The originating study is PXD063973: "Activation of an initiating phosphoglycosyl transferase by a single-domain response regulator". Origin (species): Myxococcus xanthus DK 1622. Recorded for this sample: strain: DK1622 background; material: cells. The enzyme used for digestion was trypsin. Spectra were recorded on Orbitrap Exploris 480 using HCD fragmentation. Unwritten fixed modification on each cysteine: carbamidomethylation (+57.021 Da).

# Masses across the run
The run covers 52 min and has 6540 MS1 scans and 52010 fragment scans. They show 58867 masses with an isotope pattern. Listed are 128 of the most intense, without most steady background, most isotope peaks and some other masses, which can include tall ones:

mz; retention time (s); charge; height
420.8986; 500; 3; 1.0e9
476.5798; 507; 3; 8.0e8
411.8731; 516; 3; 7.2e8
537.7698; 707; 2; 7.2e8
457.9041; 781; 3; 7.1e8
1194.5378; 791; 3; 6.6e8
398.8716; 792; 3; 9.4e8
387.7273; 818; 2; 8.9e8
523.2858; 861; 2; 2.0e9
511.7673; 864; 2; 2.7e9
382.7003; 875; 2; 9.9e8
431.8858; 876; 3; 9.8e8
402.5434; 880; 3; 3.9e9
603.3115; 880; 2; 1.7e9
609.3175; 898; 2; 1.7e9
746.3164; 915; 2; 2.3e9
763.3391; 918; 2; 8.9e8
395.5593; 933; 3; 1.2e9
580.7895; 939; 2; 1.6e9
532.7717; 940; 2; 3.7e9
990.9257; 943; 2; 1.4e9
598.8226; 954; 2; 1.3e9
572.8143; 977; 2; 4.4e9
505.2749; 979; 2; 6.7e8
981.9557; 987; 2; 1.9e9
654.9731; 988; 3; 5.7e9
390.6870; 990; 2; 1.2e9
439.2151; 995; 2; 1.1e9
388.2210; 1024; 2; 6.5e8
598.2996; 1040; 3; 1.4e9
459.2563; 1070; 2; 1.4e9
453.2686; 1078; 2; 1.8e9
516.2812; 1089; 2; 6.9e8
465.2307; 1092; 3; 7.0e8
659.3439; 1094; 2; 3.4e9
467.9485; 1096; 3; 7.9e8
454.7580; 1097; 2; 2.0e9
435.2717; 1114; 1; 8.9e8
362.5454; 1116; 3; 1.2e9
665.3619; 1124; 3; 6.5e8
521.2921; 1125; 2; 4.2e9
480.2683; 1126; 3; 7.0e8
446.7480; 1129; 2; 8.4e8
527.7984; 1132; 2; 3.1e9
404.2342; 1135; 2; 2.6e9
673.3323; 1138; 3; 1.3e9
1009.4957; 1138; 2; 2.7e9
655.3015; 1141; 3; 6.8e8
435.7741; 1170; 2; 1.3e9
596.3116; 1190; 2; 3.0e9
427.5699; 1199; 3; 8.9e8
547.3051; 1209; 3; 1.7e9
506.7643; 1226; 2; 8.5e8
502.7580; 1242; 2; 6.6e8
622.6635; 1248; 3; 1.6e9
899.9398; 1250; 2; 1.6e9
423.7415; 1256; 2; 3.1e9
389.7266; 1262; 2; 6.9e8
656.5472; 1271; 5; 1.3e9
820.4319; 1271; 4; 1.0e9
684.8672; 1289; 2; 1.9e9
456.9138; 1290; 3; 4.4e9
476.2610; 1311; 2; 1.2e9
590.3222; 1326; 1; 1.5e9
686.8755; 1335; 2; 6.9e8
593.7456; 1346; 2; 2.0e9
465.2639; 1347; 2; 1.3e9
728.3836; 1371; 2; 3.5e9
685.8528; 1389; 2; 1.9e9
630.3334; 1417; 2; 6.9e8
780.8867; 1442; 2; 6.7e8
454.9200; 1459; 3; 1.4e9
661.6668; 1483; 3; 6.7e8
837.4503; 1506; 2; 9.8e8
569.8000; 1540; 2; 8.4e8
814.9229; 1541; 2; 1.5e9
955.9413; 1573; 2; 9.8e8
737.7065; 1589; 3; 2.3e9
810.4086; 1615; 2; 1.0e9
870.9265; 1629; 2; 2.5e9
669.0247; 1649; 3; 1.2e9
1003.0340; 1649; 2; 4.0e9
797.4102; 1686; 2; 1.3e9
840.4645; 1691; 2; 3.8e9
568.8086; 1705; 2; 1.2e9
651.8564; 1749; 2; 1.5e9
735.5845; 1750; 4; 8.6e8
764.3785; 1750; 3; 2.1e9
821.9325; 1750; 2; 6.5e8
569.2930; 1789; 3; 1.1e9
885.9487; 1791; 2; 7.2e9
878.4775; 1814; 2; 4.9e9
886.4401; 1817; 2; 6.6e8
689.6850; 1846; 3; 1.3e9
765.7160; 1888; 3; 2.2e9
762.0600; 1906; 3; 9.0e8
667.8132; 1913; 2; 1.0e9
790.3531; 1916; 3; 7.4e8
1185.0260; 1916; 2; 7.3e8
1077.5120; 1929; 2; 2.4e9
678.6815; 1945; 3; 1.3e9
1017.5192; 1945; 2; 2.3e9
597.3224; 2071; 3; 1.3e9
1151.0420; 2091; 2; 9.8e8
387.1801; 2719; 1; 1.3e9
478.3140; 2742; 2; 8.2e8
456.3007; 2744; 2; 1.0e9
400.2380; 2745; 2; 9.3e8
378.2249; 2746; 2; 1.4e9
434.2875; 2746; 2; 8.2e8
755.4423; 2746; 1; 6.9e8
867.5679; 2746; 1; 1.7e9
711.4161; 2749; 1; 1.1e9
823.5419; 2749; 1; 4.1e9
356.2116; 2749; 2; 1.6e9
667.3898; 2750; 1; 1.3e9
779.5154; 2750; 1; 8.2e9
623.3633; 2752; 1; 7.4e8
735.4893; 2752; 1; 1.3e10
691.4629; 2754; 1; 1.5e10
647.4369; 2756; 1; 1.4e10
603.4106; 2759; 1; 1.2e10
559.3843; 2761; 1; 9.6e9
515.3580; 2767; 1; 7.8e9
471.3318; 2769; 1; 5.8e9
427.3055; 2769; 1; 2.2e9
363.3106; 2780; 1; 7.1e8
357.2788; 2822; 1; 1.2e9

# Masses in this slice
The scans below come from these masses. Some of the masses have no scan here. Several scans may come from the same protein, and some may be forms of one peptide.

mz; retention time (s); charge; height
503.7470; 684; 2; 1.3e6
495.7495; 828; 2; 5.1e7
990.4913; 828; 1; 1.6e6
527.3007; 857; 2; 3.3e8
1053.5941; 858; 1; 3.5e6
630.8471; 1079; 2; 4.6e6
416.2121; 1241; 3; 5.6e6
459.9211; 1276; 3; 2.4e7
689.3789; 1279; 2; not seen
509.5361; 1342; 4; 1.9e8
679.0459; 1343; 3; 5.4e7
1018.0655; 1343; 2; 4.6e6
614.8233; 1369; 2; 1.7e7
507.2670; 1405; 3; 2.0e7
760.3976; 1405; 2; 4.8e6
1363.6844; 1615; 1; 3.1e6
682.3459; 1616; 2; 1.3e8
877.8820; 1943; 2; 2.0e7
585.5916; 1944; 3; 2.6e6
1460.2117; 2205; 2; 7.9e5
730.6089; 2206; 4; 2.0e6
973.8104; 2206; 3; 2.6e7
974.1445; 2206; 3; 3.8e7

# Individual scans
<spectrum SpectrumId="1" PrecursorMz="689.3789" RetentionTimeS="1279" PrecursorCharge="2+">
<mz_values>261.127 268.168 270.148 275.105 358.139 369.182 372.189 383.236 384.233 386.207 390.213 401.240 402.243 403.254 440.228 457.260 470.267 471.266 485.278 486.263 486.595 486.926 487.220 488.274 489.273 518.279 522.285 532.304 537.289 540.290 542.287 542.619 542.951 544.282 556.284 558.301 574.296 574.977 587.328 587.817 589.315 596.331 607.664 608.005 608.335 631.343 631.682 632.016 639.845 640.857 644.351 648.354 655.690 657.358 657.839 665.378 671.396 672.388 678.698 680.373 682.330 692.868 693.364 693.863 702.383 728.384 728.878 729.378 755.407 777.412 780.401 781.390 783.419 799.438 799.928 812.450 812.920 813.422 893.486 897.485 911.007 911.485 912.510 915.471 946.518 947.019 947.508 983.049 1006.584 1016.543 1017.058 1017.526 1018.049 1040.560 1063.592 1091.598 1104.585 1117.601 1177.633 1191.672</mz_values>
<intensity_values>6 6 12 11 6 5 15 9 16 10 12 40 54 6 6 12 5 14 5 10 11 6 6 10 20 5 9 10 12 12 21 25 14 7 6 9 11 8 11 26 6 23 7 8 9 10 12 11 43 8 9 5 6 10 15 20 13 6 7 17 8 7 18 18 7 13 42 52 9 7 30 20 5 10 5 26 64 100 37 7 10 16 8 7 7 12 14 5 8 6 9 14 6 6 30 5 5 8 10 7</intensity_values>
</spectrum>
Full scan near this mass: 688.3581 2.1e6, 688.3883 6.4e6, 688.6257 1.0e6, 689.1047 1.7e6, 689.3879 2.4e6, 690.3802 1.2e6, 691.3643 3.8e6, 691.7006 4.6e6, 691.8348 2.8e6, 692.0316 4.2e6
Peak labels: 390.213 (y4); 537.289 (y5); 665.378 (y6); 780.401 (y7); 893.486 (y8); 1006.584 (y9); 1063.592 (y10); 532.304 (y10(2+)); 1191.672 (y11); 596.331 (y11(2+)); 639.845 (y12(2+)); 372.189 (b4); 485.278 (b5); 648.354 (y6-NH3); 587.328 (y11-H2O(2+)); 587.817 (y11-NH3(2+)); 631.343 (y12-NH3(2+)); 486.263 (b9-NH3(2+)); 558.301 (b11-NH3(2+)); 680.373 (parent-H2O(2+)); 386.207 (int(SQGL))
Call: VSQGLLDKFGSAR (confidence 0.99)
From: Pyruvate dehydrogenase complex, E1 component, pyruvate dehydrogenase, beta subunit (pdhB, Q1D8Y7)

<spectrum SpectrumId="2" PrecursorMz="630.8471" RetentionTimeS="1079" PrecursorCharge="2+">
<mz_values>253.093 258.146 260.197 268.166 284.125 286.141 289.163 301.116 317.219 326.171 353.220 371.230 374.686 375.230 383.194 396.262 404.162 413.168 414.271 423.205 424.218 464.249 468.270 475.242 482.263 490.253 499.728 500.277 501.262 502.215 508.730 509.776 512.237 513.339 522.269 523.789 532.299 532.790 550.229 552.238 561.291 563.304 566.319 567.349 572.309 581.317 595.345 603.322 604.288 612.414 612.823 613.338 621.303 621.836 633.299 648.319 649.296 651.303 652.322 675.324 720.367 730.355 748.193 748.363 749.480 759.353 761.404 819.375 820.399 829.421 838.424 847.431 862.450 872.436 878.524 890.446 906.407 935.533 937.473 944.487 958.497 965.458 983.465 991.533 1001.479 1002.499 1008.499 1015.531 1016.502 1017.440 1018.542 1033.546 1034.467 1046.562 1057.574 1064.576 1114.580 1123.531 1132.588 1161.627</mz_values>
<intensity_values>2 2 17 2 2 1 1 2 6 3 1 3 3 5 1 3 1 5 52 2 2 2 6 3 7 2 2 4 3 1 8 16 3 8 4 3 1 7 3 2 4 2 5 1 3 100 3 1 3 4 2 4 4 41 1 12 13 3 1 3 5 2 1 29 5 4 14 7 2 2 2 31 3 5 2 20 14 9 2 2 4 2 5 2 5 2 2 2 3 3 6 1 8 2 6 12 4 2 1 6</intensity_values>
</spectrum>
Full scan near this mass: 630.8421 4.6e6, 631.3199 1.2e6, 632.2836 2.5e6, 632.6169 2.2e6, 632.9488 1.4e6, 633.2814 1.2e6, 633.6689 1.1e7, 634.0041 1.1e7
Peak labels: 317.219 (y3); 414.271 (y4); 513.339 (y5); 612.414 (y6); 935.533 (y9); 468.270 (y9(2+)); 1064.576 (y10); 532.790 (y10(2+)); 1161.627 (y11); 581.317 (y11(2+)); 326.171 (b3); 383.194 (b4); 512.237 (b5); 649.296 (b6); 748.363 (b7); 374.686 (b7(2+)); 847.431 (b8); 424.218 (b8(2+)); 944.487 (b9); 1057.574 (b10); 1114.580 (b11); 396.262 (y4-H2O); 1046.562 (y10-H2O); 523.789 (y10-H2O(2+)); 572.309 (y11-H2O(2+)); 730.355 (b7-H2O); 829.421 (b8-H2O); 621.303 (a6); 720.367 (a7); 268.166 (int(PLG)); 284.125 (int(PEG)); 413.168 (int(PEGE)); 550.229 (int(PEGEH))
Call: VPEGEHVVPLGK (confidence 0.90)
From: Pyruvate dehydrogenase complex, E1 component, pyruvate dehydrogenase, beta subunit (pdhB, Q1D8Y7)

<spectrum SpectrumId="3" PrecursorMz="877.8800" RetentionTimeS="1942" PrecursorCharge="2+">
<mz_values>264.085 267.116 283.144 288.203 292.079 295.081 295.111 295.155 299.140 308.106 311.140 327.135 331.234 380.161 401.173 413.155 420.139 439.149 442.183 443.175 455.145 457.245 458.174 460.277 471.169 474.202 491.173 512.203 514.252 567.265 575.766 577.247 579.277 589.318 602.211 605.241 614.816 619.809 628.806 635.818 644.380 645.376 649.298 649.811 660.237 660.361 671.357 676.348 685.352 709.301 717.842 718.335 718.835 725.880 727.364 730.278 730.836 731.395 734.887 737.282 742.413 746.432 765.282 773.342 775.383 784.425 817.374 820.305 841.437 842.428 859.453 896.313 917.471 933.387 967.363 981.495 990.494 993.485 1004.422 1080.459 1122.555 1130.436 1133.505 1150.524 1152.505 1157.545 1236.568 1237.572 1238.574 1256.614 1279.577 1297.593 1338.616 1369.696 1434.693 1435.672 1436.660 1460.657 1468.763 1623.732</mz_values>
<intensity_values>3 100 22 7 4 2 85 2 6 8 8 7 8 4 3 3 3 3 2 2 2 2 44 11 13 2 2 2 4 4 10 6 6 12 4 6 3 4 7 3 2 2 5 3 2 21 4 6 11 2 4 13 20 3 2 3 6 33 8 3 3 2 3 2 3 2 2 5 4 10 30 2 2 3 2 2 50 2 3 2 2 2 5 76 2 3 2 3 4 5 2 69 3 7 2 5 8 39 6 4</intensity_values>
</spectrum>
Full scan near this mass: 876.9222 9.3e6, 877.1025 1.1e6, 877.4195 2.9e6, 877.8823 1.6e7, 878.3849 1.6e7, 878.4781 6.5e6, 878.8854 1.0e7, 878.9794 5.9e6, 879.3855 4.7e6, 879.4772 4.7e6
Peak labels: 331.234 (y3); 460.277 (y4); 589.318 (y5); 660.361 (y6); 731.395 (y7); 859.453 (y8); 990.494 (y9); 1150.524 (y10); 575.766 (y10(2+)); 1297.593 (y11); 649.298 (y11(2+)); 1460.657 (y12); 730.836 (y12(2+)); 1623.732 (y13); 295.111 (b2); 458.174 (b3); 605.241 (b4); 765.282 (b5); 896.313 (b6); 841.437 (y8-H2O); 842.428 (y8-NH3); 1133.505 (y10-NH3); 1279.577 (y11-H2O); 267.116 (a2); 577.247 (a4); 737.282 (a5); 264.085 (int(CM-CO)); 283.144 (int(YF-CO)); 292.079 (int(CM)); 299.140 (int(YY-CO)); 308.106 (int(FC)); 311.140 (int(YF)); 327.135 (int(YY)); 420.139 (int(CMQ)); 439.149 (int(FCM)); 471.169 (int(YFC)); 474.202 (int(YYF)); 491.173 (int(CMQA)); 602.211 (int(YFCM))
Call: MYYFCMQAAEELAK (confidence 0.99)
From: Pyruvate dehydrogenase complex, E1 component, pyruvate dehydrogenase, beta subunit (pdhB, Q1D8Y7)
Probably mixed in: VKEAQSVNEGDVLVVLG [z=2] - 742.413 (b7); 1157.545 (b11); 1256.614 (b12); 1369.696 (b13); 1468.763 (b14)

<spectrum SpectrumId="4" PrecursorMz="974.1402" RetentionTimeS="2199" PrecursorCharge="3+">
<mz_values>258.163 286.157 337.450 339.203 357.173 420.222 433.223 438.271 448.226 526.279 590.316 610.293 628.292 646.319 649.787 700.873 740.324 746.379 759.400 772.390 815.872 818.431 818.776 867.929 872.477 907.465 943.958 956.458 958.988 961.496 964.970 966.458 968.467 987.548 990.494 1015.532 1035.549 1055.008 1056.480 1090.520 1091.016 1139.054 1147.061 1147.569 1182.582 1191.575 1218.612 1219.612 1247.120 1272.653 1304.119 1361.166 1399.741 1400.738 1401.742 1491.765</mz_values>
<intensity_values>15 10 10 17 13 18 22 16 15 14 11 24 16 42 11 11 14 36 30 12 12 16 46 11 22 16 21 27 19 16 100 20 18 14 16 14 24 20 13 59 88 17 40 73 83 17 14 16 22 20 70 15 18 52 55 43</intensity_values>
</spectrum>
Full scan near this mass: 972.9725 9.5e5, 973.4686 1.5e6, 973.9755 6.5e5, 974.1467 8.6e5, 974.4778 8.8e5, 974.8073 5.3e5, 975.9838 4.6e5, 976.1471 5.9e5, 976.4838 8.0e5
Peak labels: 646.319 (y6); 759.400 (y7); 872.477 (y8); 1035.549 (y9); 990.494 (y17(2+)); 1055.008 (y18(2+)); 1090.520 (y19(2+)); 1147.061 (y20(2+)); 1182.582 (y21(2+)); 1304.119 (y23(2+)); 628.292 (b6); 610.293 (b6-H2O); 968.467 (parent-NH3(3+)); 1091.016 (y19(2+) iso1); 1147.569 (y20(2+) iso1)
Call: EALN[Deamidated]QALAEEMERDANVYLIGEEVGR (confidence 0.65); or EALNQ[Deamidated]ALAEEMERDANVYLIGEEVGR (confidence 0.20)
Too few site-determining ions to place the modification firmly.
From: Pyruvate dehydrogenase complex, E1 component, pyruvate dehydrogenase, beta subunit (pdhB, Q1D8Y7)

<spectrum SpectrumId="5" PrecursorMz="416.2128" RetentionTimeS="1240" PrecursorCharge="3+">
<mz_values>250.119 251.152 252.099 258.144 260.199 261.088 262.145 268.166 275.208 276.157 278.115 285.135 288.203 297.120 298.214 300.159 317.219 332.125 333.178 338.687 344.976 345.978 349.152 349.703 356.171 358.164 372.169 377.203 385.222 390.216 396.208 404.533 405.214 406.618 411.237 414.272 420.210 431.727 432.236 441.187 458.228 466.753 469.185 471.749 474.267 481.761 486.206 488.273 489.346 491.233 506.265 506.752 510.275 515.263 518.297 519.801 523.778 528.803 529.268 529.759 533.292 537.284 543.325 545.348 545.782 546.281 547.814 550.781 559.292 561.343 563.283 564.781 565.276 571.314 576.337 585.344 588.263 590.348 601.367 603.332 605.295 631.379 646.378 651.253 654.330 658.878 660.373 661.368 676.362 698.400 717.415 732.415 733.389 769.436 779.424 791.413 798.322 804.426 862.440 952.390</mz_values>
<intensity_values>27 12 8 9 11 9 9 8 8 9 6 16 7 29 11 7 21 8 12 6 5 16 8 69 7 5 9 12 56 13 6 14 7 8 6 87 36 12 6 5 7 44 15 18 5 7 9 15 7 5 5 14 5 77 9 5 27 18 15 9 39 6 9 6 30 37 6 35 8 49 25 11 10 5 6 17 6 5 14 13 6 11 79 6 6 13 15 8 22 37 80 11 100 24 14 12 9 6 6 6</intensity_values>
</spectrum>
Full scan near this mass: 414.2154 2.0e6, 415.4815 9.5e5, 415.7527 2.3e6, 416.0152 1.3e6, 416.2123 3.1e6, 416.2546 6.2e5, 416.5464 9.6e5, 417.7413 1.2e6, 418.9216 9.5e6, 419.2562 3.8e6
Peak labels: 260.199 (y2); 317.219 (y3); 414.272 (y4); 561.343 (y5); 698.400 (y6); 349.703 (y6(2+)); 769.436 (y7); 385.222 (y7(2+)); 466.753 (y8(2+)); 523.778 (y9(2+)); 559.292 (y10(2+)); 515.263 (y9-NH3(2+)); 550.781 (y10-NH3(2+)); 297.120 (b3-H2O); 268.166 (int(PGL)); 349.152 (int(ANY)); 356.171 (int(AHF)); 372.169 (int(YAH))
Call: EANYAHFPGLK (confidence 0.99)
From: Pyruvate dehydrogenase complex, E1 component, pyruvate dehydrogenase, beta subunit (pdhB, Q1D8Y7)

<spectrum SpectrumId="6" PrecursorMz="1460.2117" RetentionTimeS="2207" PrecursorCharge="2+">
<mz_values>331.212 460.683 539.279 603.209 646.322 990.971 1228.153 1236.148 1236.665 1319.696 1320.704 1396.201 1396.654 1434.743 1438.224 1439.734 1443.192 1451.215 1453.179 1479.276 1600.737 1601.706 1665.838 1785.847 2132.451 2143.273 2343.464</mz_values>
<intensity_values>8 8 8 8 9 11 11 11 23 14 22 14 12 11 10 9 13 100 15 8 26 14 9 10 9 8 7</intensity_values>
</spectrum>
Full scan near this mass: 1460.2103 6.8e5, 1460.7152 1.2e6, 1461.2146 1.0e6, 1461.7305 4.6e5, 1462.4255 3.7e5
Peak labels: 331.212 (y3); 646.322 (y6); 1319.696 (y12); 1434.743 (y13); 1600.737 (b14); 1785.847 (b16); 1451.215 (parent-H2O(2+))
Call: EALNQALAEEMERDANVYLIGEEVGR (confidence 0.60); or none of these (confidence 0.40)
From: Pyruvate dehydrogenase complex, E1 component, pyruvate dehydrogenase, beta subunit (pdhB, Q1D8Y7), if the peptide is right

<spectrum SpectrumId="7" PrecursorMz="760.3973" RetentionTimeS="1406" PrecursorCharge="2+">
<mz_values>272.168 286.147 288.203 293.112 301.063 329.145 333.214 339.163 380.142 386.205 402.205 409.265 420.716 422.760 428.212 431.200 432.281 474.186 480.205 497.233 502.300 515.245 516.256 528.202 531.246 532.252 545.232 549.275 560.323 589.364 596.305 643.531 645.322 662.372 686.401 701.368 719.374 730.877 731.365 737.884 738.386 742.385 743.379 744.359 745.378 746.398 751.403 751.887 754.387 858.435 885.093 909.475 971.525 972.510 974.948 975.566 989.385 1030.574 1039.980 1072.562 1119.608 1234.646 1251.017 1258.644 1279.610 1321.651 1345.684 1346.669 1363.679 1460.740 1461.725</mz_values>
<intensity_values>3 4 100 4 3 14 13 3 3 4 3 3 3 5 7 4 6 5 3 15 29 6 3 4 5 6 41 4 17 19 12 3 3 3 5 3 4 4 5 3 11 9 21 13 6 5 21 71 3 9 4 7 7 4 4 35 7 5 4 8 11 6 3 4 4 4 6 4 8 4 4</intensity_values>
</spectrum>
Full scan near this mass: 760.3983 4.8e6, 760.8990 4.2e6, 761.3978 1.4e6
Peak labels: 549.275 (y4); 662.372 (y5); 975.566 (y8); 1234.646 (y11); 1363.679 (y12); 286.147 (b2); 545.232 (b5); 858.435 (b8); 971.525 (b9); 1072.562 (b10); 1258.644 (b11); 1345.684 (b12); 431.200 (y3-NH3); 532.252 (y4-NH3); 1346.669 (y12-NH3); 528.202 (b5-NH3); 420.716 (b8-H2O(2+)); 751.403 (parent-H2O(2+)); 751.887 (parent-NH3(2+))
Call: REGSDVTIITWSR (confidence 0.99)
From: Pyruvate dehydrogenase complex, E1 component, pyruvate dehydrogenase, beta subunit (pdhB, Q1D8Y7)

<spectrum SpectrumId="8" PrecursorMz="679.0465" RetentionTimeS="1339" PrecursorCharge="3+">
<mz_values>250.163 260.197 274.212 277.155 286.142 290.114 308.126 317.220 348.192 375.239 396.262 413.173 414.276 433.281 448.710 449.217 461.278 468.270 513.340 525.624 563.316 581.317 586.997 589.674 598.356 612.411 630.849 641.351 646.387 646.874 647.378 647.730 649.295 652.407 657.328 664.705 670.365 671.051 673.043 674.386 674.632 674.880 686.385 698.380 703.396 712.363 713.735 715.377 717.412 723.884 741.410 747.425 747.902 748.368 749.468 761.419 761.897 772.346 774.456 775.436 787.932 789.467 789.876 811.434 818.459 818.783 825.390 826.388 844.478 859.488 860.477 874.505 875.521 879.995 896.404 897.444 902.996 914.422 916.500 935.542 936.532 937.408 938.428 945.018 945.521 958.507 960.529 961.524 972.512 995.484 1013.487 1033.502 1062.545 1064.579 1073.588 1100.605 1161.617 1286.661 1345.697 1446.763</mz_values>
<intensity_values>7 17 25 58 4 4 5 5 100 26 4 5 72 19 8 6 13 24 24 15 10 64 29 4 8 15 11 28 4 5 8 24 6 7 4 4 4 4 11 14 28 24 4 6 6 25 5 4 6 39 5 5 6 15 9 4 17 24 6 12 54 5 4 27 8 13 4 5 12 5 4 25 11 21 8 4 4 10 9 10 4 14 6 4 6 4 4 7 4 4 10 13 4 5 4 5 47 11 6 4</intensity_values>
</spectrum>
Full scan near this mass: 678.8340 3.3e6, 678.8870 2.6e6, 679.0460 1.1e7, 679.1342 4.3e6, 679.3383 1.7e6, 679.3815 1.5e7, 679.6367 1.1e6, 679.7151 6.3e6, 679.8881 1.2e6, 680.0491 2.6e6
Relative to scan 2, this peptide measures about 774.44 Da heavier. The peaks in common include that scan's y4, y5, y6, y9, y9(2+), y10, y11 and y11(2+). Shifted by that mass, divided by the ion's charge: scan 2's b3 to 1100.605 (b10 here), b5 to 1286.661 (b12 here), b7(2+) to 761.897 (b14(2+) here), b8(2+) to 811.434 (b15(2+) here).
Peak labels: 317.220 (y3); 414.276 (y4); 513.340 (y5); 612.411 (y6); 749.468 (y7); 375.239 (y7(2+)); 935.542 (y9); 468.270 (y9(2+)); 1064.579 (y10); 1161.617 (y11); 581.317 (y11(2+)); 630.849 (y12(2+)); 1446.763 (y14); 723.884 (y14(2+)); 787.932 (y15(2+)); 844.478 (y16(2+)); 563.316 (y16(3+)); 879.995 (y17(2+)); 586.997 (y17(3+)); 961.524 (y18(2+)); 641.351 (y18(3+)); 277.155 (b2); 348.192 (b3); 461.278 (b4); 646.387 (b6); 775.436 (b7); 874.505 (b8); 1100.605 (b10); 1286.661 (b12); 712.363 (b13(2+)); 761.897 (b14(2+)); 811.434 (b15(2+)); 916.500 (b17(2+)); 945.018 (b18(2+)); 396.262 (y4-H2O); 715.377 (y14-NH3(2+)); 433.281 (a4); 673.043 (parent-H2O(3+)); 286.142 (int(GEV)); 649.295 (int(PEGEHV)); 945.521 (b18(2+) iso1)
Call: LYAIKGEVPEGEHVVPLGK (confidence 0.99)
From: Pyruvate dehydrogenase complex, E1 component, pyruvate dehydrogenase, beta subunit (pdhB, Q1D8Y7)

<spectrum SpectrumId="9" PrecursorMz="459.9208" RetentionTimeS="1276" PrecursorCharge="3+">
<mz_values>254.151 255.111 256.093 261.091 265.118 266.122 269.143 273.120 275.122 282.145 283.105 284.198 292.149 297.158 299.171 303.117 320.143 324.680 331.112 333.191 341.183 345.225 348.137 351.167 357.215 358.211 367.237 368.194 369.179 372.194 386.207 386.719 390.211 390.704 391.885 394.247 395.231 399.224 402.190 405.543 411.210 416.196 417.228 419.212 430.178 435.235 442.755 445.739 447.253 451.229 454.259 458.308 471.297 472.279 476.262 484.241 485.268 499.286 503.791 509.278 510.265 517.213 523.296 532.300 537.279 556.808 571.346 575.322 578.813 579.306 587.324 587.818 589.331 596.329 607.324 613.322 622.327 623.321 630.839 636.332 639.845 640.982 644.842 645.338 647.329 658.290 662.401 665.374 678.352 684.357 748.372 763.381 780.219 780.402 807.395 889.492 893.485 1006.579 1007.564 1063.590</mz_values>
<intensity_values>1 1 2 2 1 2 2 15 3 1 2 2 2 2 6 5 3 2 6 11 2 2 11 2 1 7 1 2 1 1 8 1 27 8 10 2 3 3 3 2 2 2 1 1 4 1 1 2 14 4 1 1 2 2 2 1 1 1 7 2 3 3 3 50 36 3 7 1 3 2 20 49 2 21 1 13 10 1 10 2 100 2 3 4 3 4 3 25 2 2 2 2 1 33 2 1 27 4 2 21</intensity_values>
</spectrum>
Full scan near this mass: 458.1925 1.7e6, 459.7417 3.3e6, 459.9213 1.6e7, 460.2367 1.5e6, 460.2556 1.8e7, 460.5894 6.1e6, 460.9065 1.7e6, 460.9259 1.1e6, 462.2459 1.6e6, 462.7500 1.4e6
The same neutral mass as scan 1, at another charge and at about the same time. Shared peaks include scan 1's y6, y7, y8, y9, y10, y10(2+), y11(2+) and y12(2+).
Peak labels: 333.191 (y3); 390.211 (y4); 537.279 (y5); 269.143 (y5(2+)); 665.374 (y6); 780.402 (y7); 390.704 (y7(2+)); 893.485 (y8); 447.253 (y8(2+)); 1006.579 (y9); 503.791 (y9(2+)); 1063.590 (y10); 532.300 (y10(2+)); 596.329 (y11(2+)); 639.845 (y12(2+)); 372.194 (b4); 485.268 (b5); 523.296 (b10(2+)); 324.680 (y6-NH3(2+)); 763.381 (y7-NH3); 587.324 (y11-H2O(2+)); 587.818 (y11-NH3(2+)); 630.839 (y12-H2O(2+)); 297.158 (b3-H2O); 255.111 (int(SQG-H2O)); 273.120 (int(SQG)); 284.198 (int(GLL)); 299.171 (int(QGL)); 357.215 (int(LDK)); 386.207 (int(SQGL)); 399.224 (int(GLLD))
Call: VSQGLLDKFGSAR (confidence 0.99)
From: Pyruvate dehydrogenase complex, E1 component, pyruvate dehydrogenase, beta subunit (pdhB, Q1D8Y7)

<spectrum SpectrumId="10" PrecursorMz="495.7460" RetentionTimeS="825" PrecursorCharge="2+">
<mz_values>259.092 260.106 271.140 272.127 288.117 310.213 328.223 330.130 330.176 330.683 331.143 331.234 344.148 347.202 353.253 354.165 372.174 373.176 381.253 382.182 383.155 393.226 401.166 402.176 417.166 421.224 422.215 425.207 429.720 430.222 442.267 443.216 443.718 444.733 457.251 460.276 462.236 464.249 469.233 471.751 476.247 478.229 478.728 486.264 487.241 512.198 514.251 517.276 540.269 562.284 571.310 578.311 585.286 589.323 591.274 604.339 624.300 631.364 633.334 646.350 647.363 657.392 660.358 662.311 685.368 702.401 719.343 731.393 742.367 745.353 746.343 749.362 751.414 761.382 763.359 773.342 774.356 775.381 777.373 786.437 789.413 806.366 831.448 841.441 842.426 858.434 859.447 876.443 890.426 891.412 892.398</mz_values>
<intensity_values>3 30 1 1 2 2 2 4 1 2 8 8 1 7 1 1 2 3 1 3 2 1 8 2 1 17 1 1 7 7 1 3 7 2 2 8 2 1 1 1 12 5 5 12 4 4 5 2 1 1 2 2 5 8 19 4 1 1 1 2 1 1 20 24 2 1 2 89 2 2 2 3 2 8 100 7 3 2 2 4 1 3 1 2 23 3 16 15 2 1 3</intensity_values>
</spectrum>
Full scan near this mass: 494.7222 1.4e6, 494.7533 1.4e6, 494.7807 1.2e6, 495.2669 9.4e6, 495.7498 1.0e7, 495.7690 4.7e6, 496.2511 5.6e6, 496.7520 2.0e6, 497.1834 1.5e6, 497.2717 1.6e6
Compared with scan 3, this peptide measures about 764.27 Da lighter. Recurring here: that scan's y3, y4, y5, y6, y7 and y8.
Peak labels: 331.234 (y3); 460.276 (y4); 589.323 (y5); 660.358 (y6); 330.683 (y6(2+)); 731.393 (y7); 859.447 (y8); 430.222 (y8(2+)); 260.106 (b2); 331.143 (b3); 402.176 (b4); 773.342 (b7); 442.267 (y4-H2O); 571.310 (y5-H2O); 841.441 (y8-H2O); 842.426 (y8-NH3); 421.224 (y8-H2O(2+)); 745.353 (a7); 487.241 (parent-NH3(2+)); 259.092 (int(EE)); 271.140 (int(QAA)); 272.127 (int(AAE)); 330.130 (int(AEE)); 354.165 (int(EEL-H2O)); 372.174 (int(EEL)); 401.166 (int(AAEE)); 443.216 (int(AEEL))
Call: MQAAEELAK (confidence 0.90)
From: Pyruvate dehydrogenase complex, E1 component, pyruvate dehydrogenase, beta subunit (pdhB, Q1D8Y7)

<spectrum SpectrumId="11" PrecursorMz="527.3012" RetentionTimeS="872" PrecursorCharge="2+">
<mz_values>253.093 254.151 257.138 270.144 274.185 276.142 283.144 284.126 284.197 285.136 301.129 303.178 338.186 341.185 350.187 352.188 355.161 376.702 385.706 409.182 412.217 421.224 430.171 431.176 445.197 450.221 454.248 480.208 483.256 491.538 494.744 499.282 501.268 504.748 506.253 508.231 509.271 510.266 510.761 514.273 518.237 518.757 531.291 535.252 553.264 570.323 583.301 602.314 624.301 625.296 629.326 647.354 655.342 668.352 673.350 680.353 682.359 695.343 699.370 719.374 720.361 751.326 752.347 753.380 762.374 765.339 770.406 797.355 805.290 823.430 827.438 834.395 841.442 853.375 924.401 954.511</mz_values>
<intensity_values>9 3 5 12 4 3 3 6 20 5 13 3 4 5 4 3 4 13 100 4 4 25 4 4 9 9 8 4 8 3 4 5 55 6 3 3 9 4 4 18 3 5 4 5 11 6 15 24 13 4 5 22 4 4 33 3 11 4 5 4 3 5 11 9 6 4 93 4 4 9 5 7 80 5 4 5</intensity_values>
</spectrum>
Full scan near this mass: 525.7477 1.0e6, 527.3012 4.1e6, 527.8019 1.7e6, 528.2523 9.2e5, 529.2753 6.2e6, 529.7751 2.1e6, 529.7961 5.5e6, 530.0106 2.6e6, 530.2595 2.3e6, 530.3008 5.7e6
Peak labels: 501.268 (y5); 602.314 (y6); 673.350 (y7); 770.406 (y8); 385.706 (y8(2+)); 841.442 (y9); 421.224 (y9(2+)); 284.197 (b3); 483.256 (y5-H2O); 655.342 (y7-H2O); 753.380 (y8-NH3); 376.702 (y8-H2O(2+)); 823.430 (y9-H2O); 412.217 (y9-H2O(2+)); 270.144 (int(PAT)); 284.126 (int(PAD)); 341.185 (int(APAT)); 355.161 (int(PADA)); 553.264 (int(PATPAD))
Call: VIAPATPADAK (confidence 0.99)
From: Pyruvate dehydrogenase complex, E1 component, pyruvate dehydrogenase, beta subunit (pdhB, Q1D8Y7)

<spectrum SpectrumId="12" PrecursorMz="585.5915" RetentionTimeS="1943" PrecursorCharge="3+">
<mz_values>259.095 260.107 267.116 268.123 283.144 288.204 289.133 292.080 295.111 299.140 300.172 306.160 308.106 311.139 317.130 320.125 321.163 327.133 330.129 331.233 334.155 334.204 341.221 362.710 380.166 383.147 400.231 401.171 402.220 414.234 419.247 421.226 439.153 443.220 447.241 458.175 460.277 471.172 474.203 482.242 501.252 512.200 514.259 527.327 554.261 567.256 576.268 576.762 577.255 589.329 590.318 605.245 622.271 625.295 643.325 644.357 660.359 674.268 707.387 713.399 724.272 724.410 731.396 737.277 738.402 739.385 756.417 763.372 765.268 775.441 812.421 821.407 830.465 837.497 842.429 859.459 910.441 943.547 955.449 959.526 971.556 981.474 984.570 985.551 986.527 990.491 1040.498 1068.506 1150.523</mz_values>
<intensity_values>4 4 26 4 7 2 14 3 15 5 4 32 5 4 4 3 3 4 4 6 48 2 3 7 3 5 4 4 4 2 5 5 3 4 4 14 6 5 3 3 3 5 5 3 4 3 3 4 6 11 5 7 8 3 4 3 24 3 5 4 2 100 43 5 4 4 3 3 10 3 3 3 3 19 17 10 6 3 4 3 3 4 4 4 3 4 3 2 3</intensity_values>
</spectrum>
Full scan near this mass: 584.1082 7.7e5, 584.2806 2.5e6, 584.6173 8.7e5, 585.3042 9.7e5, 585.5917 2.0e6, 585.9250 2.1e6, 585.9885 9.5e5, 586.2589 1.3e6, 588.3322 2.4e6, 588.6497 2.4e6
Same neutral mass as scan 3, at another charge and at about the same time. Recurring here: scan 3's y3, y4, y5, y6, y7, y8, y9 and y10.
Peak labels: 331.233 (y3); 460.277 (y4); 589.329 (y5); 660.359 (y6); 731.396 (y7); 859.459 (y8); 990.491 (y9); 1150.523 (y10); 295.111 (b2); 458.175 (b3); 605.245 (b4); 765.268 (b5); 643.325 (y6-NH3); 842.429 (y8-NH3); 421.226 (y8-H2O(2+)); 567.256 (y10-NH3(2+)); 267.116 (a2); 737.277 (a5); 330.129 (int(AEE)); 471.172 (int(YFC)); 474.203 (int(YYF))
Call: MYYFCMQAAEELAK (confidence 0.99)
From: Pyruvate dehydrogenase complex, E1 component, pyruvate dehydrogenase, beta subunit (pdhB, Q1D8Y7)

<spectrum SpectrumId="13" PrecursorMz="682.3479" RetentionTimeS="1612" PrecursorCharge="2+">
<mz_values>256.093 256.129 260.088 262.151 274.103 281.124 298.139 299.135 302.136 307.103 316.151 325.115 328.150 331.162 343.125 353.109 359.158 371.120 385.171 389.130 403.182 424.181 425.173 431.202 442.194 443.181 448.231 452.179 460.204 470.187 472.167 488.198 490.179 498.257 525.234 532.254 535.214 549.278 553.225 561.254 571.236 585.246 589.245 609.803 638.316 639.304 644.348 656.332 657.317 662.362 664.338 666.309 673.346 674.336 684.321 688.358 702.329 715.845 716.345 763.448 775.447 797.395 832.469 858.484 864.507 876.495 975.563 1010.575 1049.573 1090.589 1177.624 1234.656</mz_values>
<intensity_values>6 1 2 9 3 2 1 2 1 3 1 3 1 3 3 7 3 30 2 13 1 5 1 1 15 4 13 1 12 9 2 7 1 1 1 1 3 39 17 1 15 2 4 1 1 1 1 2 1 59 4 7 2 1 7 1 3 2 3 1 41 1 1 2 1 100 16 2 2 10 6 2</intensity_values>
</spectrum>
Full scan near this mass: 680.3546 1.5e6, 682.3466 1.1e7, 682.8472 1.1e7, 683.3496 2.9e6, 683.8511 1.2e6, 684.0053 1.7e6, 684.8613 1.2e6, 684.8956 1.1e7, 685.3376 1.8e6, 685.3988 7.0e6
Against scan 7, this peptide measures about 156.10 Da lighter. Recurring here: that scan's y4, y5 and y8. Moved by the same mass: scan 7's b5 to 389.130 (b4 here), b8 to 702.329 (b7 here).
Peak labels: 262.151 (y2); 448.231 (y3); 549.278 (y4); 662.362 (y5); 775.447 (y6); 876.495 (y7); 975.563 (y8); 1090.589 (y9); 1177.624 (y10); 274.103 (b3); 389.130 (b4); 488.198 (b5); 589.245 (b6); 702.329 (b7); 431.202 (y3-NH3); 532.254 (y4-NH3); 644.348 (y5-H2O); 858.484 (y7-H2O); 256.093 (b3-H2O); 371.120 (b4-H2O); 470.187 (b5-H2O); 571.236 (b6-H2O); 684.321 (b7-H2O); 460.204 (a5); 561.254 (a6); 674.336 (a7); 673.346 (parent-H2O(2+)); 260.088 (int(GSD)); 298.139 (int(DVT-H2O)); 302.136 (int(SDV)); 316.151 (int(DVT)); 359.158 (int(GSDV)); 403.182 (int(SDVT))
Call: EGSDVTIITWSR (confidence 0.99)
From: Pyruvate dehydrogenase complex, E1 component, pyruvate dehydrogenase, beta subunit (pdhB, Q1D8Y7)

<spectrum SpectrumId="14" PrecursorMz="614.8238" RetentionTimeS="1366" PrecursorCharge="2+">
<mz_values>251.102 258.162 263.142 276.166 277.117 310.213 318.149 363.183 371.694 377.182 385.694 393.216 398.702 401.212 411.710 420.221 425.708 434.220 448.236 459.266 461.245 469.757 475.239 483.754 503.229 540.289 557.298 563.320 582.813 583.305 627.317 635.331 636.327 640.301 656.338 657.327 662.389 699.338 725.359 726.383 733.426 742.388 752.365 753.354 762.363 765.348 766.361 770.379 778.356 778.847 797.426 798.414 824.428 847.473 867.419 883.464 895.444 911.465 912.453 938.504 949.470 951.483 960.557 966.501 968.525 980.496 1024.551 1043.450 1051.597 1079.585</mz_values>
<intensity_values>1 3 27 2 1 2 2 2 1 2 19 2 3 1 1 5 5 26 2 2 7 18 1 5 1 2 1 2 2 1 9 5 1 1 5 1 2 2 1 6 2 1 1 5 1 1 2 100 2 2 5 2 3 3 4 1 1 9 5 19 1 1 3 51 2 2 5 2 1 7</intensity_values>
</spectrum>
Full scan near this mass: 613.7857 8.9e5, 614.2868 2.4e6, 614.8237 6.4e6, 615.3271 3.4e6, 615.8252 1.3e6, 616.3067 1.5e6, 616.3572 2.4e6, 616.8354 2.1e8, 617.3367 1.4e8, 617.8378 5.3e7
Peak labels: 263.142 (y2); 459.266 (y4); 656.338 (b6); 770.379 (b7); 385.694 (b7(2+)); 434.220 (b8(2+)); 966.501 (b9); 483.754 (b9(2+)); 1079.585 (b10); 752.365 (b7-H2O); 753.354 (b7-NH3); 377.182 (b7-NH3(2+)); 425.708 (b8-NH3(2+)); 949.470 (b9-NH3); 475.239 (b9-NH3(2+)); 742.388 (a7); 938.504 (a9); 1051.597 (a10); 310.213 (int(PVL))
Call: AAIRDENPVLM (confidence 0.50); or AAIRDENPVIM (confidence 0.50)
Mass alone cannot separate the I and L versions.
From: Pyruvate dehydrogenase complex, E1 component, pyruvate dehydrogenase, beta subunit (pdhB, Q1D8Y7)

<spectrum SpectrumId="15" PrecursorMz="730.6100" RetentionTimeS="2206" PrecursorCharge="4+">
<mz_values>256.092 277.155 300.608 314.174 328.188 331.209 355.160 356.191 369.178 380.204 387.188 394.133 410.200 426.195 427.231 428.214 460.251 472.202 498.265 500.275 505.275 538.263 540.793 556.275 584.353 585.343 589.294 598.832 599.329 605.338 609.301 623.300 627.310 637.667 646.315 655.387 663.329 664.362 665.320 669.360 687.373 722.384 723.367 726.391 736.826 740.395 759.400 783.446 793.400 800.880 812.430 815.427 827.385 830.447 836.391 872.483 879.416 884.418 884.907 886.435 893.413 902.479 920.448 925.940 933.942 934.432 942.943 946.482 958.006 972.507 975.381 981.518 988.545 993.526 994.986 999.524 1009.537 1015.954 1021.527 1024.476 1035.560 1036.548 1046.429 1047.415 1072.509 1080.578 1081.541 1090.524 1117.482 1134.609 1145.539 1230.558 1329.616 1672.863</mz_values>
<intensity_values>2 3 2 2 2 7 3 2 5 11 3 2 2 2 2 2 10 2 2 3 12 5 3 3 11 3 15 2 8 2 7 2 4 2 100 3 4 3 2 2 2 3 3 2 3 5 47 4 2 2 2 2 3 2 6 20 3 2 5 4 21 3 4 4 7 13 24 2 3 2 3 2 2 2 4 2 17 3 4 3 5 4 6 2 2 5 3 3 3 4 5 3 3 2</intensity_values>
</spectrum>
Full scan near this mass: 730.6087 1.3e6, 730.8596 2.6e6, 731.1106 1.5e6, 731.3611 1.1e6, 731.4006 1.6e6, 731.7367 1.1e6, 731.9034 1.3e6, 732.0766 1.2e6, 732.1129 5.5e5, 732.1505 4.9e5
Peak labels: 331.209 (y3); 460.251 (y4); 589.294 (y5); 646.315 (y6); 759.400 (y7); 380.204 (y7(2+)); 872.483 (y8); 1035.560 (y9); 1134.609 (y10); 1090.524 (y19(2+)); 314.174 (b3); 428.214 (b4); 556.275 (b5); 627.310 (b6); 740.395 (b7); 1329.616 (b12); 800.880 (b14(2+)); 836.391 (b15(2+)); 893.413 (b16(2+)); 942.943 (b17(2+)); 1024.476 (b18(2+)); 410.200 (b4-H2O); 538.263 (b5-H2O); 609.301 (b6-H2O); 722.384 (b7-H2O); 723.367 (b7-NH3); 827.385 (b15-H2O(2+)); 884.907 (b16-NH3(2+)); 933.942 (b17-H2O(2+)); 934.432 (b17-NH3(2+)); 1015.954 (b18-NH3(2+)); 1072.509 (b19-NH3(2+)); 277.155 (int(YL)); 356.191 (int(LNQ)); 427.231 (int(ALNQ))
Call: EALNQALAEEMERDANVYLIGEEVGR (confidence 0.99)
From: Pyruvate dehydrogenase complex, E1 component, pyruvate dehydrogenase, beta subunit (pdhB, Q1D8Y7)
Probably mixed in: DASLLVETGLLAPEQAPAAIGR [z=3] - 387.188 (b4); 500.275 (b5); 584.353 (y6); 655.387 (y7); 783.446 (y8); 1080.578 (y11)

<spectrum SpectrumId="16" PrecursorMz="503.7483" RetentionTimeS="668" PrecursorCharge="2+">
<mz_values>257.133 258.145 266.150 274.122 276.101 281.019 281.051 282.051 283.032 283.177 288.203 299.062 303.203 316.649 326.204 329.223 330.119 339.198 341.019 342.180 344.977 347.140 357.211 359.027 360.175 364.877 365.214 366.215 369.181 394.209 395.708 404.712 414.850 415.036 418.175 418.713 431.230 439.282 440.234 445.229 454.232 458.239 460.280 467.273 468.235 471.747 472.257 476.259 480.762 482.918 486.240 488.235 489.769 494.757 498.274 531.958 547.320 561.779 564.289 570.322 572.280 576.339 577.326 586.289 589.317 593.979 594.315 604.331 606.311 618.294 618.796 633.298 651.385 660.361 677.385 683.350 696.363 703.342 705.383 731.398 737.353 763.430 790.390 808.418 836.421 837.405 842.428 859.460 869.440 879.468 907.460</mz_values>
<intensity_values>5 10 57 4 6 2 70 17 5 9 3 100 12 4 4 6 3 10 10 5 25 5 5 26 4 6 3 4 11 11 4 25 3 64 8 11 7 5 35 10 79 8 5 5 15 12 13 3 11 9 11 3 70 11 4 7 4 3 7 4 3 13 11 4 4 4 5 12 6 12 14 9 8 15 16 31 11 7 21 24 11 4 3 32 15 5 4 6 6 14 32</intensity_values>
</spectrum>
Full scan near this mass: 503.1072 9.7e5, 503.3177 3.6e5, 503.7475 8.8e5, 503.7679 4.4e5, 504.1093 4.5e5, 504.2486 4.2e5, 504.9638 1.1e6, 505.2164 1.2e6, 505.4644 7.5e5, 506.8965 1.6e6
Relative to scan 10, the neutral mass is about 16.00 Da heavier. Recurring here: that scan's y4, y5, y6, y7 and y8. Moved by the same mass: that scan's b3 to 347.140, b4 to 418.175.
Peak labels: 460.280 (y4); 589.317 (y5); 660.361 (y6); 731.398 (y7); 859.460 (y8); 276.101 (b2); 347.140 (b3); 418.175 (b4); 842.428 (y8-NH3); 330.119 (b3-NH3)
Call: M[Oxidation]QAAEELAK (confidence 0.60); or none of these (confidence 0.40)
From: Pyruvate dehydrogenase complex, E1 component, pyruvate dehydrogenase, beta subunit (pdhB, Q1D8Y7), if the peptide is right

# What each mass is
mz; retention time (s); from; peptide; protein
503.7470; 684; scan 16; M[Oxidation]QAAEELAK (uncertain); pdhB, if the peptide is right
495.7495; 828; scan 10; MQAAEELAK; pdhB
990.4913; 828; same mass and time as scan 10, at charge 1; MQAAEELAK; pdhB
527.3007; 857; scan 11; VIAPATPADAK; pdhB
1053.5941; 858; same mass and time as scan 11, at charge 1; VIAPATPADAK; pdhB
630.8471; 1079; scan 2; VPEGEHVVPLGK; pdhB
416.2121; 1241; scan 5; EANYAHFPGLK; pdhB
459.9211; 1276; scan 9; VSQGLLDKFGSAR; pdhB
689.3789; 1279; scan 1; VSQGLLDKFGSAR; pdhB
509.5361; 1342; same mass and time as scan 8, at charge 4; LYAIKGEVPEGEHVVPLGK; pdhB
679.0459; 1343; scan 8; LYAIKGEVPEGEHVVPLGK; pdhB
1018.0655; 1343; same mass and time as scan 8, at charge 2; LYAIKGEVPEGEHVVPLGK; pdhB
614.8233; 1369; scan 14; AAIRDENPVLM (I or L uncertain); pdhB
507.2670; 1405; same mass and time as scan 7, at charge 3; REGSDVTIITWSR; pdhB
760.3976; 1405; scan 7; REGSDVTIITWSR; pdhB
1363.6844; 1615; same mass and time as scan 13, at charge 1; EGSDVTIITWSR; pdhB
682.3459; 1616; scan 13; EGSDVTIITWSR; pdhB
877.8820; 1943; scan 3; MYYFCMQAAEELAK; pdhB
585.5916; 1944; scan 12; MYYFCMQAAEELAK; pdhB
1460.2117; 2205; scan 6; EALNQALAEEMERDANVYLIGEEVGR (uncertain); pdhB, if the peptide is right
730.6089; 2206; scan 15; EALNQALAEEMERDANVYLIGEEVGR; pdhB
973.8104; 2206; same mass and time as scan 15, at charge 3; EALNQALAEEMERDANVYLIGEEVGR; pdhB
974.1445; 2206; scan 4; EALN[Deamidated]QALAEEMERDANVYLIGEEVGR (site uncertain); pdhB

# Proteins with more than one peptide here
- Scans 1, 2, 3, 4, 5, 7, 8, 9, 10, 11, 12, 13, 14 and 15: 11 peptides of Pyruvate dehydrogenase complex, E1 component, pyruvate dehydrogenase, beta subunit (pdhB, Q1D8Y7). These scans cover residues 8-33, 40-52, 134-155, 160-170, 176-194 and 199-225 of its 328 residues. Scans 6 and 16 may belong here too.